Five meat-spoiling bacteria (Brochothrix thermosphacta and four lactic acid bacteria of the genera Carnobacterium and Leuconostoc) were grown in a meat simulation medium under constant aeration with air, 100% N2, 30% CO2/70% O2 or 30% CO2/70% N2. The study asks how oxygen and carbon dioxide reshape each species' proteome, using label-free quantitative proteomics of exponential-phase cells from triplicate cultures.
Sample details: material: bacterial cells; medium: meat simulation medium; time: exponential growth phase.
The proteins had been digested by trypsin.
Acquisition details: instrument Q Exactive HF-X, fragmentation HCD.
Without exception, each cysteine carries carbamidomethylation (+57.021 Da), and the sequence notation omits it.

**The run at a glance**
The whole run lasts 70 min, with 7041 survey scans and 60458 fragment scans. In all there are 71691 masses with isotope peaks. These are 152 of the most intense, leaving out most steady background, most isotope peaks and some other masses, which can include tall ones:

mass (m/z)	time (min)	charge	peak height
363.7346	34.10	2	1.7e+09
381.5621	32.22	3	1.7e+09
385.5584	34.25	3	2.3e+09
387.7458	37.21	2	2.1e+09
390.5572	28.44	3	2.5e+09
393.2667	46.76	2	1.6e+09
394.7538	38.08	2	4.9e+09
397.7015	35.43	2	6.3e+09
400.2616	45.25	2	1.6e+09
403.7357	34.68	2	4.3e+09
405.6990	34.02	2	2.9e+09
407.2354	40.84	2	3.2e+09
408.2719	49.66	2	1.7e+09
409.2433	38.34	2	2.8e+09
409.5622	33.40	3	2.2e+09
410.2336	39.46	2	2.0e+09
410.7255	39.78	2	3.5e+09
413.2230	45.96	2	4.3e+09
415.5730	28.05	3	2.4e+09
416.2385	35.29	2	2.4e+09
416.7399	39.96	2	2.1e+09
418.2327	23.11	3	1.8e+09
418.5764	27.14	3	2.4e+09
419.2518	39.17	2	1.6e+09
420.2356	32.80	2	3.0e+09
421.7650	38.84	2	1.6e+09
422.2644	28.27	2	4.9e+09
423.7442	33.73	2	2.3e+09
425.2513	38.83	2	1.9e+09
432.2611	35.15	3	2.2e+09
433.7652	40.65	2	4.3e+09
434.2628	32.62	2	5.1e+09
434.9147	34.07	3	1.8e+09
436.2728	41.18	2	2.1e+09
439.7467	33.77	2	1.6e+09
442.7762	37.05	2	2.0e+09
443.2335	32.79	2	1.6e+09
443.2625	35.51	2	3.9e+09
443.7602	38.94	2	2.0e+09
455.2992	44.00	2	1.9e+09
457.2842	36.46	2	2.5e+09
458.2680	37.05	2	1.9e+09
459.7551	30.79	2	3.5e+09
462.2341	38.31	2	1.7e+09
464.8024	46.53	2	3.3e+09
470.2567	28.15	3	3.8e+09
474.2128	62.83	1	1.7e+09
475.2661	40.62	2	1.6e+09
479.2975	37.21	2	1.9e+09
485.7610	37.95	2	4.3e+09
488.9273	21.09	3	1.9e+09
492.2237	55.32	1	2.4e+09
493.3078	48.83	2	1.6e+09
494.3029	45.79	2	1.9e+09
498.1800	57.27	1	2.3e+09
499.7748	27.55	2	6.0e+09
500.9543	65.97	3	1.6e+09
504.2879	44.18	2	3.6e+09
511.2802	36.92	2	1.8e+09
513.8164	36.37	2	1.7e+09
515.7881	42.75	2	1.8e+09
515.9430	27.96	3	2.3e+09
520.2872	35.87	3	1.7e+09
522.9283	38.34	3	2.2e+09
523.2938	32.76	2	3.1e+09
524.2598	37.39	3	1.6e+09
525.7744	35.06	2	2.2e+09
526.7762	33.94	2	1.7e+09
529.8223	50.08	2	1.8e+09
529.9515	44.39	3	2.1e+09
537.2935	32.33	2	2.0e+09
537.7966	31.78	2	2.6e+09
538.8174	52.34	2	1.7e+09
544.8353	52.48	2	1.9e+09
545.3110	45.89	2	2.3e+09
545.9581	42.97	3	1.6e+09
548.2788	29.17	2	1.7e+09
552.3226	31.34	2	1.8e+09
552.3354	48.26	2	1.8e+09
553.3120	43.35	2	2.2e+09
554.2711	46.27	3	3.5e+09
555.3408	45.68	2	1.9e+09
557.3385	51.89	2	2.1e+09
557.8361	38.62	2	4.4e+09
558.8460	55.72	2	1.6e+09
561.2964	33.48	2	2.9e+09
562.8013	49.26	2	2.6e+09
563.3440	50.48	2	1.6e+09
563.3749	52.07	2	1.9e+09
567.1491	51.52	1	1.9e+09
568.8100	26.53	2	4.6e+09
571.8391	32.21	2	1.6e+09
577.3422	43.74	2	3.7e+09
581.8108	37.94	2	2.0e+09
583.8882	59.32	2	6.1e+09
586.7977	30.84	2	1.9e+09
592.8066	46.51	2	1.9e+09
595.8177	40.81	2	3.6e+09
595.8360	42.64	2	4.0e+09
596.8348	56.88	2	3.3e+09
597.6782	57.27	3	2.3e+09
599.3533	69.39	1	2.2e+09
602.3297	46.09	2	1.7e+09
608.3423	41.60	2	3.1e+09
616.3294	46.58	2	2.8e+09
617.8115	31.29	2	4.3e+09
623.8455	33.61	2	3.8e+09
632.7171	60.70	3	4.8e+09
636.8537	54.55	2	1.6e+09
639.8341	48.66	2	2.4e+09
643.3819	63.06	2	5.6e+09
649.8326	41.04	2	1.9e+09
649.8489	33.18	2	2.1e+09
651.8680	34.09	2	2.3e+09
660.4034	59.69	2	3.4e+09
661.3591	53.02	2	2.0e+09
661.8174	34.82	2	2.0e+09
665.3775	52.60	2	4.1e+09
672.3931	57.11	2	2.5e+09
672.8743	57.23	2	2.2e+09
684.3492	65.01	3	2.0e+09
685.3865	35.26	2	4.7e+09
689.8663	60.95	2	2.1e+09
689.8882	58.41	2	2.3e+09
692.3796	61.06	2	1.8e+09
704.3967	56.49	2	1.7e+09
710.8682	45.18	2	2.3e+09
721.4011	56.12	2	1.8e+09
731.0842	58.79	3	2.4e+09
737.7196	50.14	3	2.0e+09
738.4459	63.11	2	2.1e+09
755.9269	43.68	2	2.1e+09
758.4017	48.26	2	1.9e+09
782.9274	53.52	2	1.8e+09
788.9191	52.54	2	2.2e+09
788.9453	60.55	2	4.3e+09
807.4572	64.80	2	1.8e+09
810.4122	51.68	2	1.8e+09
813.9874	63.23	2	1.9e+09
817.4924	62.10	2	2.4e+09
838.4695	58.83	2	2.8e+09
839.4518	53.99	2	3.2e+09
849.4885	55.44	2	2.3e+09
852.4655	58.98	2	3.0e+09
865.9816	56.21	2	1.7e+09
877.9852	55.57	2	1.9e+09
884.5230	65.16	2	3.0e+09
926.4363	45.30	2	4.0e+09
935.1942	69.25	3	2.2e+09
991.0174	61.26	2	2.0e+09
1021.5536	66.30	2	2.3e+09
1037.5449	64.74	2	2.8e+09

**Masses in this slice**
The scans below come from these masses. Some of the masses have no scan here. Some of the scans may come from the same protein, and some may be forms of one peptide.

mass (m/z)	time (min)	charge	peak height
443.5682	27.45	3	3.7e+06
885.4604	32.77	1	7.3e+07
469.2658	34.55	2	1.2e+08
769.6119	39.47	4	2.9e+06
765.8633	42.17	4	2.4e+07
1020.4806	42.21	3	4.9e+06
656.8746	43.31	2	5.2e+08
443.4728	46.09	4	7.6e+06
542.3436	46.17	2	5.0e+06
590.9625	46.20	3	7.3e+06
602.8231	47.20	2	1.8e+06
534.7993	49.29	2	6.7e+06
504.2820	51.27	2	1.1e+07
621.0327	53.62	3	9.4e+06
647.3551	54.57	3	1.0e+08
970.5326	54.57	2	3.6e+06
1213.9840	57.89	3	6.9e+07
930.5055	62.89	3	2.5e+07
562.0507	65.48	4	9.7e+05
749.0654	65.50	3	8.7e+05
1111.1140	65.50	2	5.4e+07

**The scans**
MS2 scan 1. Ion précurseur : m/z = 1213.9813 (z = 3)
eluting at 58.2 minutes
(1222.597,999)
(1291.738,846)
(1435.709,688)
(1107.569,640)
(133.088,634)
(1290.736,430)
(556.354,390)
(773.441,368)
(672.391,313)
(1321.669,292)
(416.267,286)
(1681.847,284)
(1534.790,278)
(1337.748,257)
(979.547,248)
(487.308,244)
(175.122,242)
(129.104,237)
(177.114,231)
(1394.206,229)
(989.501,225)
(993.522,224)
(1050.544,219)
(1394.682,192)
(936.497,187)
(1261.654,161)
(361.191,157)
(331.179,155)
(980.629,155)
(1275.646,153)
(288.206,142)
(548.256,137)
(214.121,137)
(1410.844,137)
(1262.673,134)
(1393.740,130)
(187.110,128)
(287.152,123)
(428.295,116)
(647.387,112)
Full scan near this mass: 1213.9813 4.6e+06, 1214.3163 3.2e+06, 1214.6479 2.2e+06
Best hit: SVIKQPLTLTETVGNYNVFVNVDGGGYTGQAGAIR selected as M+1
Probability: 0.95
From: Small ribosomal subunit protein uS9 (rpsI, A0A1D2KUU8)
Identified fragments: 175.122 [y1]; 187.110 [b2]; 214.121 [internal NV]; 288.206 [y2]; 361.191 [internal NVF]; 416.267 [y4]; 428.295 [b4]; 487.308 [y5]; 556.354 [b5]; 647.387 [b12-H2O++]; 672.391 [y7]; 773.441 [y8]; 936.497 [y9]; 979.547 [b18++]; 980.629 [b9]; 993.522 [y10]; 1050.544 [y11]; 1107.569 [y12]; 1222.597 [y13]; 1321.669 [y14]; 1410.844 [b13]; 1435.709 [y15]; 1534.790 [y16]; 1681.847 [y17]

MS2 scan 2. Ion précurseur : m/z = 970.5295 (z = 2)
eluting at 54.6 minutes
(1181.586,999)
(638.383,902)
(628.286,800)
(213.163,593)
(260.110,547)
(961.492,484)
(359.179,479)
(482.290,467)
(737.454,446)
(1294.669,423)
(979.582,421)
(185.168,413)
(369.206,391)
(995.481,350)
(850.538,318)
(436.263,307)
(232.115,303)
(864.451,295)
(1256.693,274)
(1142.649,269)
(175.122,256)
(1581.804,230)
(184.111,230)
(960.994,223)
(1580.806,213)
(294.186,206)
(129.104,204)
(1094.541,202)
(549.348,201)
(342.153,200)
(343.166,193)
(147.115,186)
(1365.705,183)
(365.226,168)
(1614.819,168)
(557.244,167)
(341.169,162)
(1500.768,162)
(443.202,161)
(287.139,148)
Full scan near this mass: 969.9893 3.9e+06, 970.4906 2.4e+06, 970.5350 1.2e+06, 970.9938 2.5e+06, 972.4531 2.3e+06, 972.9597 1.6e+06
Best hit: LVLNDENYELVGVLGHR
Probability: 0.99
From: 4-hydroxy-tetrahydrodipicolinate reductase (dapB, A0A291KI08)
Identified fragments: 175.122 [y1]; 185.168 [a2]; 213.163 [b2]; 343.166 [internal LND]; 369.206 [y3]; 482.290 [y4]; 638.383 [y6]; 737.454 [y7]; 850.538 [y8]; 864.451 [y15++]; 979.582 [y9]; 1142.649 [y10]; 1256.693 [y11]; 1500.768 [y13]; 1614.819 [y14]
Apparently also in the isolation window: QMVTNAISVDDTDIAAFK, charge 2, m/z 969.99; its peaks: 147.115 [y1]; 260.110 [b2]; 294.186 [y2]; 359.179 [b3]; 365.226 [y3]; 436.263 [y4]; 549.348 [y5]; 995.481 [y9]; 1181.586 [y11]; 1294.669 [y12]; 1365.705 [y13]; 1580.806 [y15]

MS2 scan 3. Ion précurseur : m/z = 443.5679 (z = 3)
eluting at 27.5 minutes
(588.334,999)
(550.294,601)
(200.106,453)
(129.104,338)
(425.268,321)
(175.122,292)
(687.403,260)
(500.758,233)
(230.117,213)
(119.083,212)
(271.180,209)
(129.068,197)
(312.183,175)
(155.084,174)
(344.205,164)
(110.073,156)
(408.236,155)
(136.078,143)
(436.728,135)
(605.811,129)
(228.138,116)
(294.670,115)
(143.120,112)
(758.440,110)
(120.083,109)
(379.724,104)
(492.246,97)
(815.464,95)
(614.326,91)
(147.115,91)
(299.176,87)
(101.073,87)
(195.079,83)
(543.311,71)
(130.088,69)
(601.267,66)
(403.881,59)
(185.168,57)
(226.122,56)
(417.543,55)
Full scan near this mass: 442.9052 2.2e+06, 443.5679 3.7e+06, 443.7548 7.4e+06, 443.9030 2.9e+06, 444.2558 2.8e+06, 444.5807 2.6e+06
Best hit: TQVQYYGTGRR
Probability: 0.99
From: Small ribosomal subunit protein uS9 (rpsI, A0A1D2KUU8)
Identified fragments: 101.073 [immonium Q]; 136.078 [immonium Y]; 175.122 [y1]; 230.117 [b2]; 436.728 [y7++]; 492.246 [y8-NH3++]; 500.758 [y8++]; 550.294 [y9++]; 605.811 [y10-NH3++]; 614.326 [y10++]
Apparently also in the isolation window: AGAVYIHR, charge 2, m/z 443.76; its peaks: 129.068 [b2]; 200.106 [b3]; 299.176 [b4]; 312.183 [y2]; 425.268 [y3]; 588.334 [y4]; 687.403 [y5]; 758.440 [y6]; 815.464 [y7]

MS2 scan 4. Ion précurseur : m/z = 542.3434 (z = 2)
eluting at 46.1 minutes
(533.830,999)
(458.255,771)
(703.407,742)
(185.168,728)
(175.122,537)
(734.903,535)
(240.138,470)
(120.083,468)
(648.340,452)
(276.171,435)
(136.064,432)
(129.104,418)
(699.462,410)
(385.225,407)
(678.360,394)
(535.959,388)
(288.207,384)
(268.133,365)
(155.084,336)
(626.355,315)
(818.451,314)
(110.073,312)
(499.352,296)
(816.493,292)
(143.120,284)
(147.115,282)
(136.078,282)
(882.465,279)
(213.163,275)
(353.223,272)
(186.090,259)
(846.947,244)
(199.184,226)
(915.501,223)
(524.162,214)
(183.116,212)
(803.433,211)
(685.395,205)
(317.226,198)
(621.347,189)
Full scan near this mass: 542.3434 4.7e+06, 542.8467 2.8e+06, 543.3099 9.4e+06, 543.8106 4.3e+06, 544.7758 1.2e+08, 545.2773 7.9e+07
Best hit: RIDLQLIGR
Probability: 0.90
From: Protein translocase subunit SecA (secA, A0A2X0Q177)
Identified fragments: 175.122 [y1]; 385.225 [b3]; 533.830 [prec-NH3++]; 626.355 [b5]; 699.462 [y6]

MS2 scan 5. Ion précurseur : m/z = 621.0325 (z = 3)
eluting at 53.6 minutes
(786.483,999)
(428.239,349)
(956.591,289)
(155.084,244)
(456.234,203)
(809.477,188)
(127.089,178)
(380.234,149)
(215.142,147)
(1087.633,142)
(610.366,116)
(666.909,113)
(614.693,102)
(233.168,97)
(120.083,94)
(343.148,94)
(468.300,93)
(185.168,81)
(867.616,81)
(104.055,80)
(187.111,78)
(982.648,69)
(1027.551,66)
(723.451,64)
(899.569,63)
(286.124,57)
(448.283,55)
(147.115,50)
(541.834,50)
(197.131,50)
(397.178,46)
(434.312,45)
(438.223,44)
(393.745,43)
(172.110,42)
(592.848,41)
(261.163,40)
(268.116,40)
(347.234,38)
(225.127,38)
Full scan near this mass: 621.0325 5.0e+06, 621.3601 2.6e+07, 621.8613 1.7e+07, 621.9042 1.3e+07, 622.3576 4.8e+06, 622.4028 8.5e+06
Best hit: ELGDILHRPTFIPVPR selected as M+1
Probability: 0.90
From: Putative nucleotide- or NAD- binding protein (Epimerase family protein YfhF) (BTBSAS_260007, A0A2X0QIS7)
Identified fragments: 120.083 [immonium F]; 215.142 [a2]; 225.127 [b2-H2O]; 397.178 [b4-H2O]; 468.300 [y4]; 541.834 [y9++]; 610.366 [y10++]; 614.693 [prec-H2O+++]; 666.909 [y11++]; 723.451 [y12++]; 809.477 [y14++]

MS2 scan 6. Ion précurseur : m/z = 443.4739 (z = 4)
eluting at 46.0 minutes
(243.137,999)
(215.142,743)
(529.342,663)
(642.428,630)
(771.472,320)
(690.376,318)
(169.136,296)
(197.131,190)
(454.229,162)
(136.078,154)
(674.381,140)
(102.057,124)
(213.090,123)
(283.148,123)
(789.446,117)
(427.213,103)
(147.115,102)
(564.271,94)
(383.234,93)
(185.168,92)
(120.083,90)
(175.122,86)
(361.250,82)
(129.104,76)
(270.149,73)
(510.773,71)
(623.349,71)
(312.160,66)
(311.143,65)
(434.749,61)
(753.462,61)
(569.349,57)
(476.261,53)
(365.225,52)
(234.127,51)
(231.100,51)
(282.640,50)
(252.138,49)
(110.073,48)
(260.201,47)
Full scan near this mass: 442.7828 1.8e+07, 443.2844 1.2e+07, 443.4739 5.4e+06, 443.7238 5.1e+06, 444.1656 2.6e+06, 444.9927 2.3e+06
Best hit: YFPDVEITELHHDR
Probability: 0.90
From: 4-hydroxy-tetrahydrodipicolinate reductase (dapB, A0A291KI08)
Identified fragments: 102.057 [immonium E]; 110.073 [immonium H]; 120.083 [immonium F]; 136.078 [immonium Y]; 175.122 [y1]; 282.640 [y4++]; 283.148 [a2]; 311.143 [b2]; 427.213 [y3]; 454.229 [y7++]; 510.773 [y8++]; 564.271 [y4]

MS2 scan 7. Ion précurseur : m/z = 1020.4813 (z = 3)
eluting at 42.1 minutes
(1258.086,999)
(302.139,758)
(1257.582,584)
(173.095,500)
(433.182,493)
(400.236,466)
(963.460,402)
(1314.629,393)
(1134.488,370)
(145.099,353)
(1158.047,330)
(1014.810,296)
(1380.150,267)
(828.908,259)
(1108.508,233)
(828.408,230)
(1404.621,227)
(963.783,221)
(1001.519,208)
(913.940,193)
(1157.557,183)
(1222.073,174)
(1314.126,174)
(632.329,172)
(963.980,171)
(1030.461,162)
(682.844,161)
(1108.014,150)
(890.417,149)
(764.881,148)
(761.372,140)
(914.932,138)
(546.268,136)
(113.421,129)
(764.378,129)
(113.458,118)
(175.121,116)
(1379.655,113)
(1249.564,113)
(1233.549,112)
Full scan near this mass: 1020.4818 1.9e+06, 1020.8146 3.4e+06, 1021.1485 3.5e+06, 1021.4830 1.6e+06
Best hit: TAEMIAEVRPEHYQGNVDEEETMPGAR
Probability: 0.99
From: 4-hydroxy-tetrahydrodipicolinate reductase (dapB, A0A291KI08)
Identified fragments: 145.099 [a2]; 173.095 [b2]; 175.121 [y1]; 302.139 [b3]; 400.236 [y4]; 433.182 [b4]; 546.268 [b5]; 632.329 [y6]; 682.844 [b12++]; 761.372 [y7]; 764.378 [b13++]; 764.881 [b13++ isotope]; 828.408 [b14++]; 828.908 [b14++ isotope]; 890.417 [y8]; 913.940 [b16++]; 1001.519 [b9]; 1014.810 [prec-NH3+++]; 1108.014 [y19++]; 1108.508 [y19++ isotope]; 1134.488 [y10]; 1157.557 [y20++]; 1222.073 [y21++]; 1233.549 [y11]; 1257.582 [y22++]; 1258.086 [y22++ isotope]; 1314.126 [y23++]; 1314.629 [y23++ isotope]; 1379.655 [y24++]; 1380.150 [y24++ isotope]; 1404.621 [y13]

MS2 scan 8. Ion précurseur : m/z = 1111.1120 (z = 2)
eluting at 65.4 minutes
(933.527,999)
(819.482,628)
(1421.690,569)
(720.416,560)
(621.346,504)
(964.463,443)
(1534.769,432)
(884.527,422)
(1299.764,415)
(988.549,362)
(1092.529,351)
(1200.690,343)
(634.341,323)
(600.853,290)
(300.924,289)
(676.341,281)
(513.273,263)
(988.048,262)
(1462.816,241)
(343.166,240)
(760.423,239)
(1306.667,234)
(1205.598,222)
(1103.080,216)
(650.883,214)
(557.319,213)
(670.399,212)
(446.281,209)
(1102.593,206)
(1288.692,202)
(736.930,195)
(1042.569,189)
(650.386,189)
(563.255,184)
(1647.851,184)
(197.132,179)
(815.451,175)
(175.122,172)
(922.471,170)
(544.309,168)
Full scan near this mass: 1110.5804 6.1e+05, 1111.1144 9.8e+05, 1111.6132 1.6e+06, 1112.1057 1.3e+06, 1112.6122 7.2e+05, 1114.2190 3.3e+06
Best hit: LGVDHVVVNPGLVYGLDNILD
Probability: 0.99
From: 4-hydroxy-tetrahydrodipicolinate reductase (dapB, A0A291KI08)
Identified fragments: 343.166 [internal LDN]; 544.309 [b11++]; 600.853 [b12++]; 621.346 [b6]; 650.386 [b13++]; 650.883 [b13++ isotope]; 720.416 [b7]; 760.423 [b15++]; 819.482 [b8]; 922.471 [y8]; 933.527 [b9]; 988.048 [b19++]; 988.549 [b19++ isotope]; 1102.593 [prec-NH3++]; 1200.690 [b12]; 1288.692 [y12]; 1299.764 [b13]; 1462.816 [b14]

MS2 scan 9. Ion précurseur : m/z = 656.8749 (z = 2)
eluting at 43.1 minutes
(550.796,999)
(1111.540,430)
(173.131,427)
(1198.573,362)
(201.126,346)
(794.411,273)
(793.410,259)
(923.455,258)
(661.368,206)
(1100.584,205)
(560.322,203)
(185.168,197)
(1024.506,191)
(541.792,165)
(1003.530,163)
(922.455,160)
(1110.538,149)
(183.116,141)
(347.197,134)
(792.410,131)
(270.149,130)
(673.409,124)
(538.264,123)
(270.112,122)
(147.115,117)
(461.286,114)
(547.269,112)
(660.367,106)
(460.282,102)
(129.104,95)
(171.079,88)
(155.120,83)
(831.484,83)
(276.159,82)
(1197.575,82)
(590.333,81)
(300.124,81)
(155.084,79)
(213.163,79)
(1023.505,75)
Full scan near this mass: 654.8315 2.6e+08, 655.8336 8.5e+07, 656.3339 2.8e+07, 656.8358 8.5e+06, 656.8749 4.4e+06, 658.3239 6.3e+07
Best hit: LVPGDGTITINGR
Probability: 0.90
From: Small ribosomal subunit protein uS9 (rpsI, A0A1D2KUU8)
Identified fragments: 185.168 [a2]; 213.163 [b2]; 270.112 [internal PGD]; 541.792 [y11-H2O++]; 550.796 [y11++]; 560.322 [y5]; 673.409 [y6]; 831.484 [y8]; 1003.530 [y10]; 1100.584 [y11]

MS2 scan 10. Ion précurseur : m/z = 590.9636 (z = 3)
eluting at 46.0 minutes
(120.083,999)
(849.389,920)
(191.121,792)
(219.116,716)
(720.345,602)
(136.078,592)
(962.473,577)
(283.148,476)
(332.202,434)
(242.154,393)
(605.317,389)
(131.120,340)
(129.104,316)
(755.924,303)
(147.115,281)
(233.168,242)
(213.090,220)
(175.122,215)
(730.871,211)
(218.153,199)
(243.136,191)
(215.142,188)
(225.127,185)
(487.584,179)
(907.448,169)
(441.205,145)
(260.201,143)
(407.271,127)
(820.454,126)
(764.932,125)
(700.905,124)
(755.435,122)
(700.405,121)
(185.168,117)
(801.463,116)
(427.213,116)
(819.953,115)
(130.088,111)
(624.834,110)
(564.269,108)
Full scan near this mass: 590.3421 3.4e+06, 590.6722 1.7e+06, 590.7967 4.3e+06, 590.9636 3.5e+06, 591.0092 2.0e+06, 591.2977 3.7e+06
The same neutral mass as scan 6, in a different charge state and at about the same time. The peaks in common include scan 6's y1, y3 and y4.
Best hit: YFPDVEITELHHDR
Probability: 0.90
From: 4-hydroxy-tetrahydrodipicolinate reductase (dapB, A0A291KI08)
Identified fragments: 120.083 [immonium F]; 136.078 [immonium Y]; 175.122 [y1]; 283.148 [a2]; 427.213 [y3]; 441.205 [internal PDVE]; 487.584 [y12+++]; 564.269 [y4]; 624.834 [y10++]; 730.871 [y12++]; 907.448 [y7]
Apparently also in the isolation window: AFIEDGMIER, charge 2, m/z 590.79; its peaks: 219.116 [b2]; 332.202 [b3]; 605.317 [y5]; 720.345 [y6]; 849.389 [y7]; 962.473 [y8]

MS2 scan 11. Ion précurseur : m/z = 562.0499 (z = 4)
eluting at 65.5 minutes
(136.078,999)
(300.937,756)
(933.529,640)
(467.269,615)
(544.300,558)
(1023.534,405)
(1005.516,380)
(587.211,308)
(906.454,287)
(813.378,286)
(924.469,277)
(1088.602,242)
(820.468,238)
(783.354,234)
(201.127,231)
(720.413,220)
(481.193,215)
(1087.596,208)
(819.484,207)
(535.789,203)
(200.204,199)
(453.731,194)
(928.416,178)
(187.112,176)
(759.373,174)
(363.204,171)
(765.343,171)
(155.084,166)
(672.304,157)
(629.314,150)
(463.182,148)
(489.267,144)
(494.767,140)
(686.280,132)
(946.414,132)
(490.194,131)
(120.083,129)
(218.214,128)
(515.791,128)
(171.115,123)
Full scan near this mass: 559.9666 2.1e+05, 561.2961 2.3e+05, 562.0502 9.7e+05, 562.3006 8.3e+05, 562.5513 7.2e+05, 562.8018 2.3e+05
Best hit: LGVDHVVVNPGLVYGLDNILD and an aluminium ion in place of three protons (+23.958 Da), position not fixed by the fragments
Probability: 0.40
Alternatives: something unlisted 0.60
From: 4-hydroxy-tetrahydrodipicolinate reductase (dapB, A0A291KI08), if the peptide is right
Identified fragments: 136.078 [immonium Y]; 155.084 [internal PG]; 171.115 [b2]; 467.269 [b9++]; 515.791 [b10++]; 535.789 [b11-NH3++]; 544.300 [b11++]; 720.413 [b7]; 765.343 [y7-H2O]; 783.354 [y7]; 819.484 [b8]; 928.416 [y8-H2O]; 933.529 [b9]; 946.414 [y8]; 1087.596 [b11]; 1088.602 [b11 isotope]

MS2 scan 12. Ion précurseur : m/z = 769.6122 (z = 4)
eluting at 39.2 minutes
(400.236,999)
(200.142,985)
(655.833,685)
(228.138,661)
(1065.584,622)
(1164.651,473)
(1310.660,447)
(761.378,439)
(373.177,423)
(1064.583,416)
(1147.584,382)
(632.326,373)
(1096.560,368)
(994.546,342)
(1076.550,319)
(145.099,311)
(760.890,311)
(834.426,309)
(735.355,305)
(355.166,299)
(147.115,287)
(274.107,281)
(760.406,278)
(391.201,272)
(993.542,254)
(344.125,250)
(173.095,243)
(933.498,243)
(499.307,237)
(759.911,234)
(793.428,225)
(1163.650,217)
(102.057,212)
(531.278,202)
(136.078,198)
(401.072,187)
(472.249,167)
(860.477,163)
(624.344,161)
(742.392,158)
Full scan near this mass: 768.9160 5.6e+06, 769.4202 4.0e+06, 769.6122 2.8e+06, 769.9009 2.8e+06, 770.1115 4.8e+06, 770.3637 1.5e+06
Against scan 7, this peptide measures about 16.00 Da heavier. The peaks in common include that scan's b2, y4 and y6.
Best hit: TAEM(ox)IAEVRPEHYQGNVDEEETMPGAR
Probability: 0.60
Alternatives: something unlisted 0.40
From: 4-hydroxy-tetrahydrodipicolinate reductase (dapB, A0A291KI08), if the peptide is right
Identified fragments: 136.078 [immonium Y]; 145.099 [a2]; 173.095 [b2]; 400.236 [y4]; 531.278 [y5]; 632.326 [y6]; 1096.560 [b10-H2O]

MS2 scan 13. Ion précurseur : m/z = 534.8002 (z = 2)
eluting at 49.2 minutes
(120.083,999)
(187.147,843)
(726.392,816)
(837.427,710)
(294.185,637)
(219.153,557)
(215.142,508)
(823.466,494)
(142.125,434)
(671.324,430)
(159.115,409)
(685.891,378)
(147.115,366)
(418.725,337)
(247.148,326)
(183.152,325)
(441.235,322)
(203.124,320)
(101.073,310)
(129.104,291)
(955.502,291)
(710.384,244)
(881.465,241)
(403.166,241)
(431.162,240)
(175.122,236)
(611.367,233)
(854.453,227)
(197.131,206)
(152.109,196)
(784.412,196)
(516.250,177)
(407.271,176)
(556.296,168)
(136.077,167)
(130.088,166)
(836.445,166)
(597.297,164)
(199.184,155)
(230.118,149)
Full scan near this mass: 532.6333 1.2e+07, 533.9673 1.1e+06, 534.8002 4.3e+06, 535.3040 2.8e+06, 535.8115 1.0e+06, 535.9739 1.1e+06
Best hit: LTQN(deam)GFIFK
Probability: 0.99
From: Putative nucleotide- or NAD- binding protein (Epimerase family protein YfhF) (BTBSAS_260007, A0A2X0QIS7)
Identified fragments: 101.073 [immonium Q]; 120.083 [immonium F]; 129.104 [y1-H2O]; 130.088 [y1-NH3]; 147.115 [y1]; 187.147 [a2]; 197.131 [b2-H2O]; 215.142 [b2]; 230.118 [internal TQ]; 294.185 [y2]; 407.271 [y3]; 611.367 [y5]; 726.392 [y6]; 837.427 [y7-NH3]; 854.453 [y7]; 955.502 [y8]

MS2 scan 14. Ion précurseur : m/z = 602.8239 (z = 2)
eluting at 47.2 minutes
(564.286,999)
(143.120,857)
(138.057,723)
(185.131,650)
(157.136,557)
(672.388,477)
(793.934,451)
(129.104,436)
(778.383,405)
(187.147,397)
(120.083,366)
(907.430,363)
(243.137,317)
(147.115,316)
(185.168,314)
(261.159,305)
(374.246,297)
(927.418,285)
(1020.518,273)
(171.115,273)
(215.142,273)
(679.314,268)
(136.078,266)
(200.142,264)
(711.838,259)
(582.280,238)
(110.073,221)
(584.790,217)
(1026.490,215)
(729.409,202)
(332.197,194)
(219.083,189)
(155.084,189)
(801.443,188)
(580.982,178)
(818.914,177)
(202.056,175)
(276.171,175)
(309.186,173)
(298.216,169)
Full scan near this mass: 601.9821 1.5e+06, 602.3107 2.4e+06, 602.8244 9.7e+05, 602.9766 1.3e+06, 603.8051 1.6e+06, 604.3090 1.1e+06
Best hit: ALLQ(deam)VDPEYR
Probability: 0.99
From: Small ribosomal subunit protein uS9 (rpsI, A0A1D2KUU8)
Identified fragments: 136.078 [immonium Y]; 157.136 [a2]; 185.131 [b2]; 298.216 [b3]; 564.286 [y4]; 679.314 [y5]; 778.383 [y6]; 907.430 [y7]; 1020.518 [y8]

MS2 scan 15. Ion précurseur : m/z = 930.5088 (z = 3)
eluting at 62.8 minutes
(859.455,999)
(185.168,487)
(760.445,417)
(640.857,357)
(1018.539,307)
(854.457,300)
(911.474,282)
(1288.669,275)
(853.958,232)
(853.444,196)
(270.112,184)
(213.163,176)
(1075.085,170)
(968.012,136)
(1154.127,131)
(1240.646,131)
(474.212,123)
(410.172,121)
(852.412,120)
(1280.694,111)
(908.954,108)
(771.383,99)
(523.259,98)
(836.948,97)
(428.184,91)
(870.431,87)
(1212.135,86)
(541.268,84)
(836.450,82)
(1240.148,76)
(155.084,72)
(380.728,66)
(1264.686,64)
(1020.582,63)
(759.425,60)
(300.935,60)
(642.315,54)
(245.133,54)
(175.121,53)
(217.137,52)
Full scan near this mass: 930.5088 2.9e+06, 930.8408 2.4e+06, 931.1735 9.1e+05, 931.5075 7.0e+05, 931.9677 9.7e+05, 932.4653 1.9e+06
Best hit: LVPGDGTITIN(deam)GRDVENYIPFEVLR selected as M+1
Probability: 0.85
Alternatives: something unlisted 0.15
From: Small ribosomal subunit protein uS9 (rpsI, A0A1D2KUU8)
Identified fragments: 155.084 [internal PG]; 175.121 [y1]; 185.168 [a2]; 213.163 [b2]; 217.137 [internal PF-CO]; 245.133 [internal PF]; 270.112 [internal PGD]; 380.728 [y6++]; 428.184 [internal PGDGT]; 541.268 [internal PGDGTI]; 760.445 [y6]; 853.958 [y14++]; 854.457 [y14++ isotope]; 859.455 [y23+++]; 911.474 [y15++]; 968.012 [y16++]; 1018.539 [y17++]; 1075.085 [y18++]; 1154.127 [y20++]; 1240.148 [y22++]; 1240.646 [y22++ isotope]; 1288.669 [y23++]

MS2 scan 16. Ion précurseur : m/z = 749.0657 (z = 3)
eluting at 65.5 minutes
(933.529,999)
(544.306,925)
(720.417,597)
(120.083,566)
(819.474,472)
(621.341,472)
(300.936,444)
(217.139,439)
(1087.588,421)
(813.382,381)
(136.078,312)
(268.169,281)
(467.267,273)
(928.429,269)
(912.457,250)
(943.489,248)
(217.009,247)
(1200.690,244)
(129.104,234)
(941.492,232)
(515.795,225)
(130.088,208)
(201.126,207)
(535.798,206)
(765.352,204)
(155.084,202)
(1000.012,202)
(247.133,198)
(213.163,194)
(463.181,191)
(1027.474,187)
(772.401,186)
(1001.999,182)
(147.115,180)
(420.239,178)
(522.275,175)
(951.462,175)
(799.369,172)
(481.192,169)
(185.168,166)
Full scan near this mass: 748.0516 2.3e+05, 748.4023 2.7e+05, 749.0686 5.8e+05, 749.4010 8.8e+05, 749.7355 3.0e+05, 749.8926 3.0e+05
Relative to scan 8, the neutral mass is about 23.97 Da heavier. The peaks in common include that scan's b6, b7, b8, b9, b11++ and b12.
Best hit: LGVDHVVVNPGLVYGLDNILD + an aluminium ion in place of three protons (+23.958 Da) (site open)
Probability: 0.90
From: 4-hydroxy-tetrahydrodipicolinate reductase (dapB, A0A291KI08)
Identified fragments: 136.078 [immonium Y]; 155.084 [internal PG]; 185.168 [internal LV-CO]; 213.163 [internal LV]; 247.133 [y2]; 268.169 [internal PGL]; 467.267 [b9++]; 515.795 [b10++]; 522.275 [b5]; 535.798 [b11-NH3++]; 544.306 [b11++]; 621.341 [b6]; 720.417 [b7]; 765.352 [y7-H2O]; 819.474 [b8]; 933.529 [b9]; 943.489 [b18++]; 1027.474 [y9-H2O]; 1087.588 [b11]; 1200.690 [b12]

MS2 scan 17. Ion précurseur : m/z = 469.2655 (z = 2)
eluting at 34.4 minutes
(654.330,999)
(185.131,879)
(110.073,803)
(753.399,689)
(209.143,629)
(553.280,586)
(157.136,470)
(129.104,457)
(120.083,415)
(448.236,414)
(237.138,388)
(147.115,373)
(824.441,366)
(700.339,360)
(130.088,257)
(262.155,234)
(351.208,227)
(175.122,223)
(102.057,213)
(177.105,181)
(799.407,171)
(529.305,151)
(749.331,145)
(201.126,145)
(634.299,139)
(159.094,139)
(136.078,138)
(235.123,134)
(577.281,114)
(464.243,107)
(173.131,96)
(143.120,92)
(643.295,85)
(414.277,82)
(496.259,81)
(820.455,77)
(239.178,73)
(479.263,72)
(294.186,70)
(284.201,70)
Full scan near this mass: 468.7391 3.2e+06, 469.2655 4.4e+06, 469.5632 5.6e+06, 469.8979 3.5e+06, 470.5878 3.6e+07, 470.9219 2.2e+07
Best hit: IAVTGYTGR
Probability: 0.99
From: 4-hydroxy-tetrahydrodipicolinate reductase (dapB, A0A291KI08)
Identified fragments: 136.078 [immonium Y]; 157.136 [a2]; 175.122 [y1]; 185.131 [b2]; 284.201 [b3]; 496.259 [y4]; 553.280 [y5]; 654.330 [y6]; 753.399 [y7]; 824.441 [y8]
Apparently also in the isolation window: HVFSDGFK, charge 2, m/z 468.74; its peaks: 147.115 [y1]; 237.138 [b2]; 294.186 [y2]; 351.208 [y3]; 643.295 [b6]; 700.339 [y6]; 799.407 [y7]

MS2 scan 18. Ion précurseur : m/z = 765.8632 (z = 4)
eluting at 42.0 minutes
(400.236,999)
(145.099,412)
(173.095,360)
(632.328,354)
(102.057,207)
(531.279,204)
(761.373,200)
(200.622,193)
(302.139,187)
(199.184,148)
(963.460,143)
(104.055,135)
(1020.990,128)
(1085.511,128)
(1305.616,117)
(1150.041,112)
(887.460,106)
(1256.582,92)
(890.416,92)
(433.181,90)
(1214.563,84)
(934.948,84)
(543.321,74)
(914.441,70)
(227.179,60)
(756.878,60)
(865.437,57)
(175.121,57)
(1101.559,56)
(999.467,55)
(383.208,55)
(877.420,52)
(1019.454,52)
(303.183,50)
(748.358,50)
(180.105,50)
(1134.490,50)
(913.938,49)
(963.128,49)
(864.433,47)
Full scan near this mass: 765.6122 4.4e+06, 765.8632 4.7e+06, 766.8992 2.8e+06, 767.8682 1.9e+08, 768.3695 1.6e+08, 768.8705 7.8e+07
Best hit: TAEMIAEVRPEHYQGNVDEEETMPGAR selected as M+1
Probability: 0.99
From: 4-hydroxy-tetrahydrodipicolinate reductase (dapB, A0A291KI08)
Identified fragments: 102.057 [immonium E]; 104.055 [immonium M]; 145.099 [a2]; 173.095 [b2]; 175.121 [y1]; 200.622 [y4++]; 302.139 [b3]; 303.183 [y3]; 383.208 [y4-NH3]; 400.236 [y4]; 433.181 [b4]; 531.279 [y5]; 632.328 [y6]; 761.373 [y7]; 890.416 [y8]; 913.938 [b16++]; 914.441 [b16++ isotope]; 1019.454 [y9]; 1020.990 [b18++]; 1085.511 [b19++]; 1134.490 [y10]; 1150.041 [b20++]; 1214.563 [b21++]; 1305.616 [y23-NH3++]

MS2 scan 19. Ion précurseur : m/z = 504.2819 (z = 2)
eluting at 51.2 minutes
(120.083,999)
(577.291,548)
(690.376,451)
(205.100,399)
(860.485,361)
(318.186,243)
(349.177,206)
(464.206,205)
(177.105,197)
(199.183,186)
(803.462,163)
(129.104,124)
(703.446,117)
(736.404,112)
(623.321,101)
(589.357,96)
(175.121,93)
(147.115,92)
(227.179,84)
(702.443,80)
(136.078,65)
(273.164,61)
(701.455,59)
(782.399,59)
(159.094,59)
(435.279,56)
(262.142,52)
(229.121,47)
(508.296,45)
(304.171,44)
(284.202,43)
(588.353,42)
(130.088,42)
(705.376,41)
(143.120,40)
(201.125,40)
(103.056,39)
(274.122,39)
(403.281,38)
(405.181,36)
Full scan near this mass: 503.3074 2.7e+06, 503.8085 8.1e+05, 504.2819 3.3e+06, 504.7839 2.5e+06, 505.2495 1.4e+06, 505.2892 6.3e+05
Best hit: FGLILDSDK
Probability: 0.99
From: Putative nucleotide- or NAD- binding protein (Epimerase family protein YfhF) (BTBSAS_260007, A0A2X0QIS7)
Identified fragments: 120.083 [immonium F]; 129.104 [y1-H2O]; 130.088 [y1-NH3]; 147.115 [y1]; 177.105 [a2]; 199.183 [internal LI-CO]; 201.125 [internal LD-CO]; 205.100 [b2]; 227.179 [internal LI]; 229.121 [internal LD]; 262.142 [y2]; 284.202 [internal GLI]; 318.186 [b3]; 349.177 [y3]; 464.206 [y4]; 577.291 [y5]; 690.376 [y6]; 803.462 [y7]; 860.485 [y8]

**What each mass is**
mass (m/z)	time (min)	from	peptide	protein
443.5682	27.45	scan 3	TQVQYYGTGRR	rpsI
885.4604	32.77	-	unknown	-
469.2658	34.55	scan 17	IAVTGYTGR	dapB
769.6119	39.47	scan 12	TAEM(ox)IAEVRPEHYQGNVDEEETMPGAR (uncertain)	dapB, if the peptide is right
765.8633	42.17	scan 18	TAEMIAEVRPEHYQGNVDEEETMPGAR selected as M+1	dapB
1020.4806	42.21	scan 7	TAEMIAEVRPEHYQGNVDEEETMPGAR	dapB
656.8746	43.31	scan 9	LVPGDGTITINGR	rpsI
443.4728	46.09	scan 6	YFPDVEITELHHDR	dapB
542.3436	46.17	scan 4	RIDLQLIGR	secA
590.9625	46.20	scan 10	YFPDVEITELHHDR	dapB
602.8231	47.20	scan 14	ALLQ(deam)VDPEYR	rpsI
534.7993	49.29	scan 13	LTQN(deam)GFIFK	Putative nucleotide- or NAD- binding protein (Epimerase family protein YfhF) (A0A2X0QIS7)
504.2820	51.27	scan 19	FGLILDSDK	Putative nucleotide- or NAD- binding protein (Epimerase family protein YfhF) (A0A2X0QIS7)
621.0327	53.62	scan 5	ELGDILHRPTFIPVPR selected as M+1	Putative nucleotide- or NAD- binding protein (Epimerase family protein YfhF) (A0A2X0QIS7)
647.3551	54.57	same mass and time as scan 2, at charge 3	LVLNDENYELVGVLGHR	dapB
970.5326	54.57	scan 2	LVLNDENYELVGVLGHR	dapB
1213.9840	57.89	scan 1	SVIKQPLTLTETVGNYNVFVNVDGGGYTGQAGAIR selected as M+1	rpsI
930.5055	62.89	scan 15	LVPGDGTITIN(deam)GRDVENYIPFEVLR selected as M+1	rpsI
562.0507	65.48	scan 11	LGVDHVVVNPGLVYGLDNILD with an aluminium ion in place of three protons (+23.958 Da) (unlocalised) (only a guess)	dapB, if the peptide is right
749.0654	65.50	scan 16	LGVDHVVVNPGLVYGLDNILD + an aluminium ion in place of three protons (+23.958 Da) (site open)	dapB
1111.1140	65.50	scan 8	LGVDHVVVNPGLVYGLDNILD	dapB

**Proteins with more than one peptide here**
- Scans 1, 3, 9, 14 and 15: 5 peptides of Small ribosomal subunit protein uS9 (rpsI, A0A1D2KUU8). These scans cover residues 2-12, 21-80 and 86-95 of its 130 residues.
- Scans 2, 6, 7, 8, 10, 16, 17 and 18: 5 peptides of 4-hydroxy-tetrahydrodipicolinate reductase (dapB, A0A291KI08). These scans cover residues 7-15, 23-39, 146-159, 171-197 and 247-267 of its 267 residues. Scans 11 and 12 may belong here too.
- Scans 5, 13 and 19: 3 peptides of Putative nucleotide- or NAD- binding protein (Epimerase family protein YfhF) (BTBSAS_260007, A0A2X0QIS7). These scans cover residues 170-178, 244-259 and 284-292 of its 306 residues.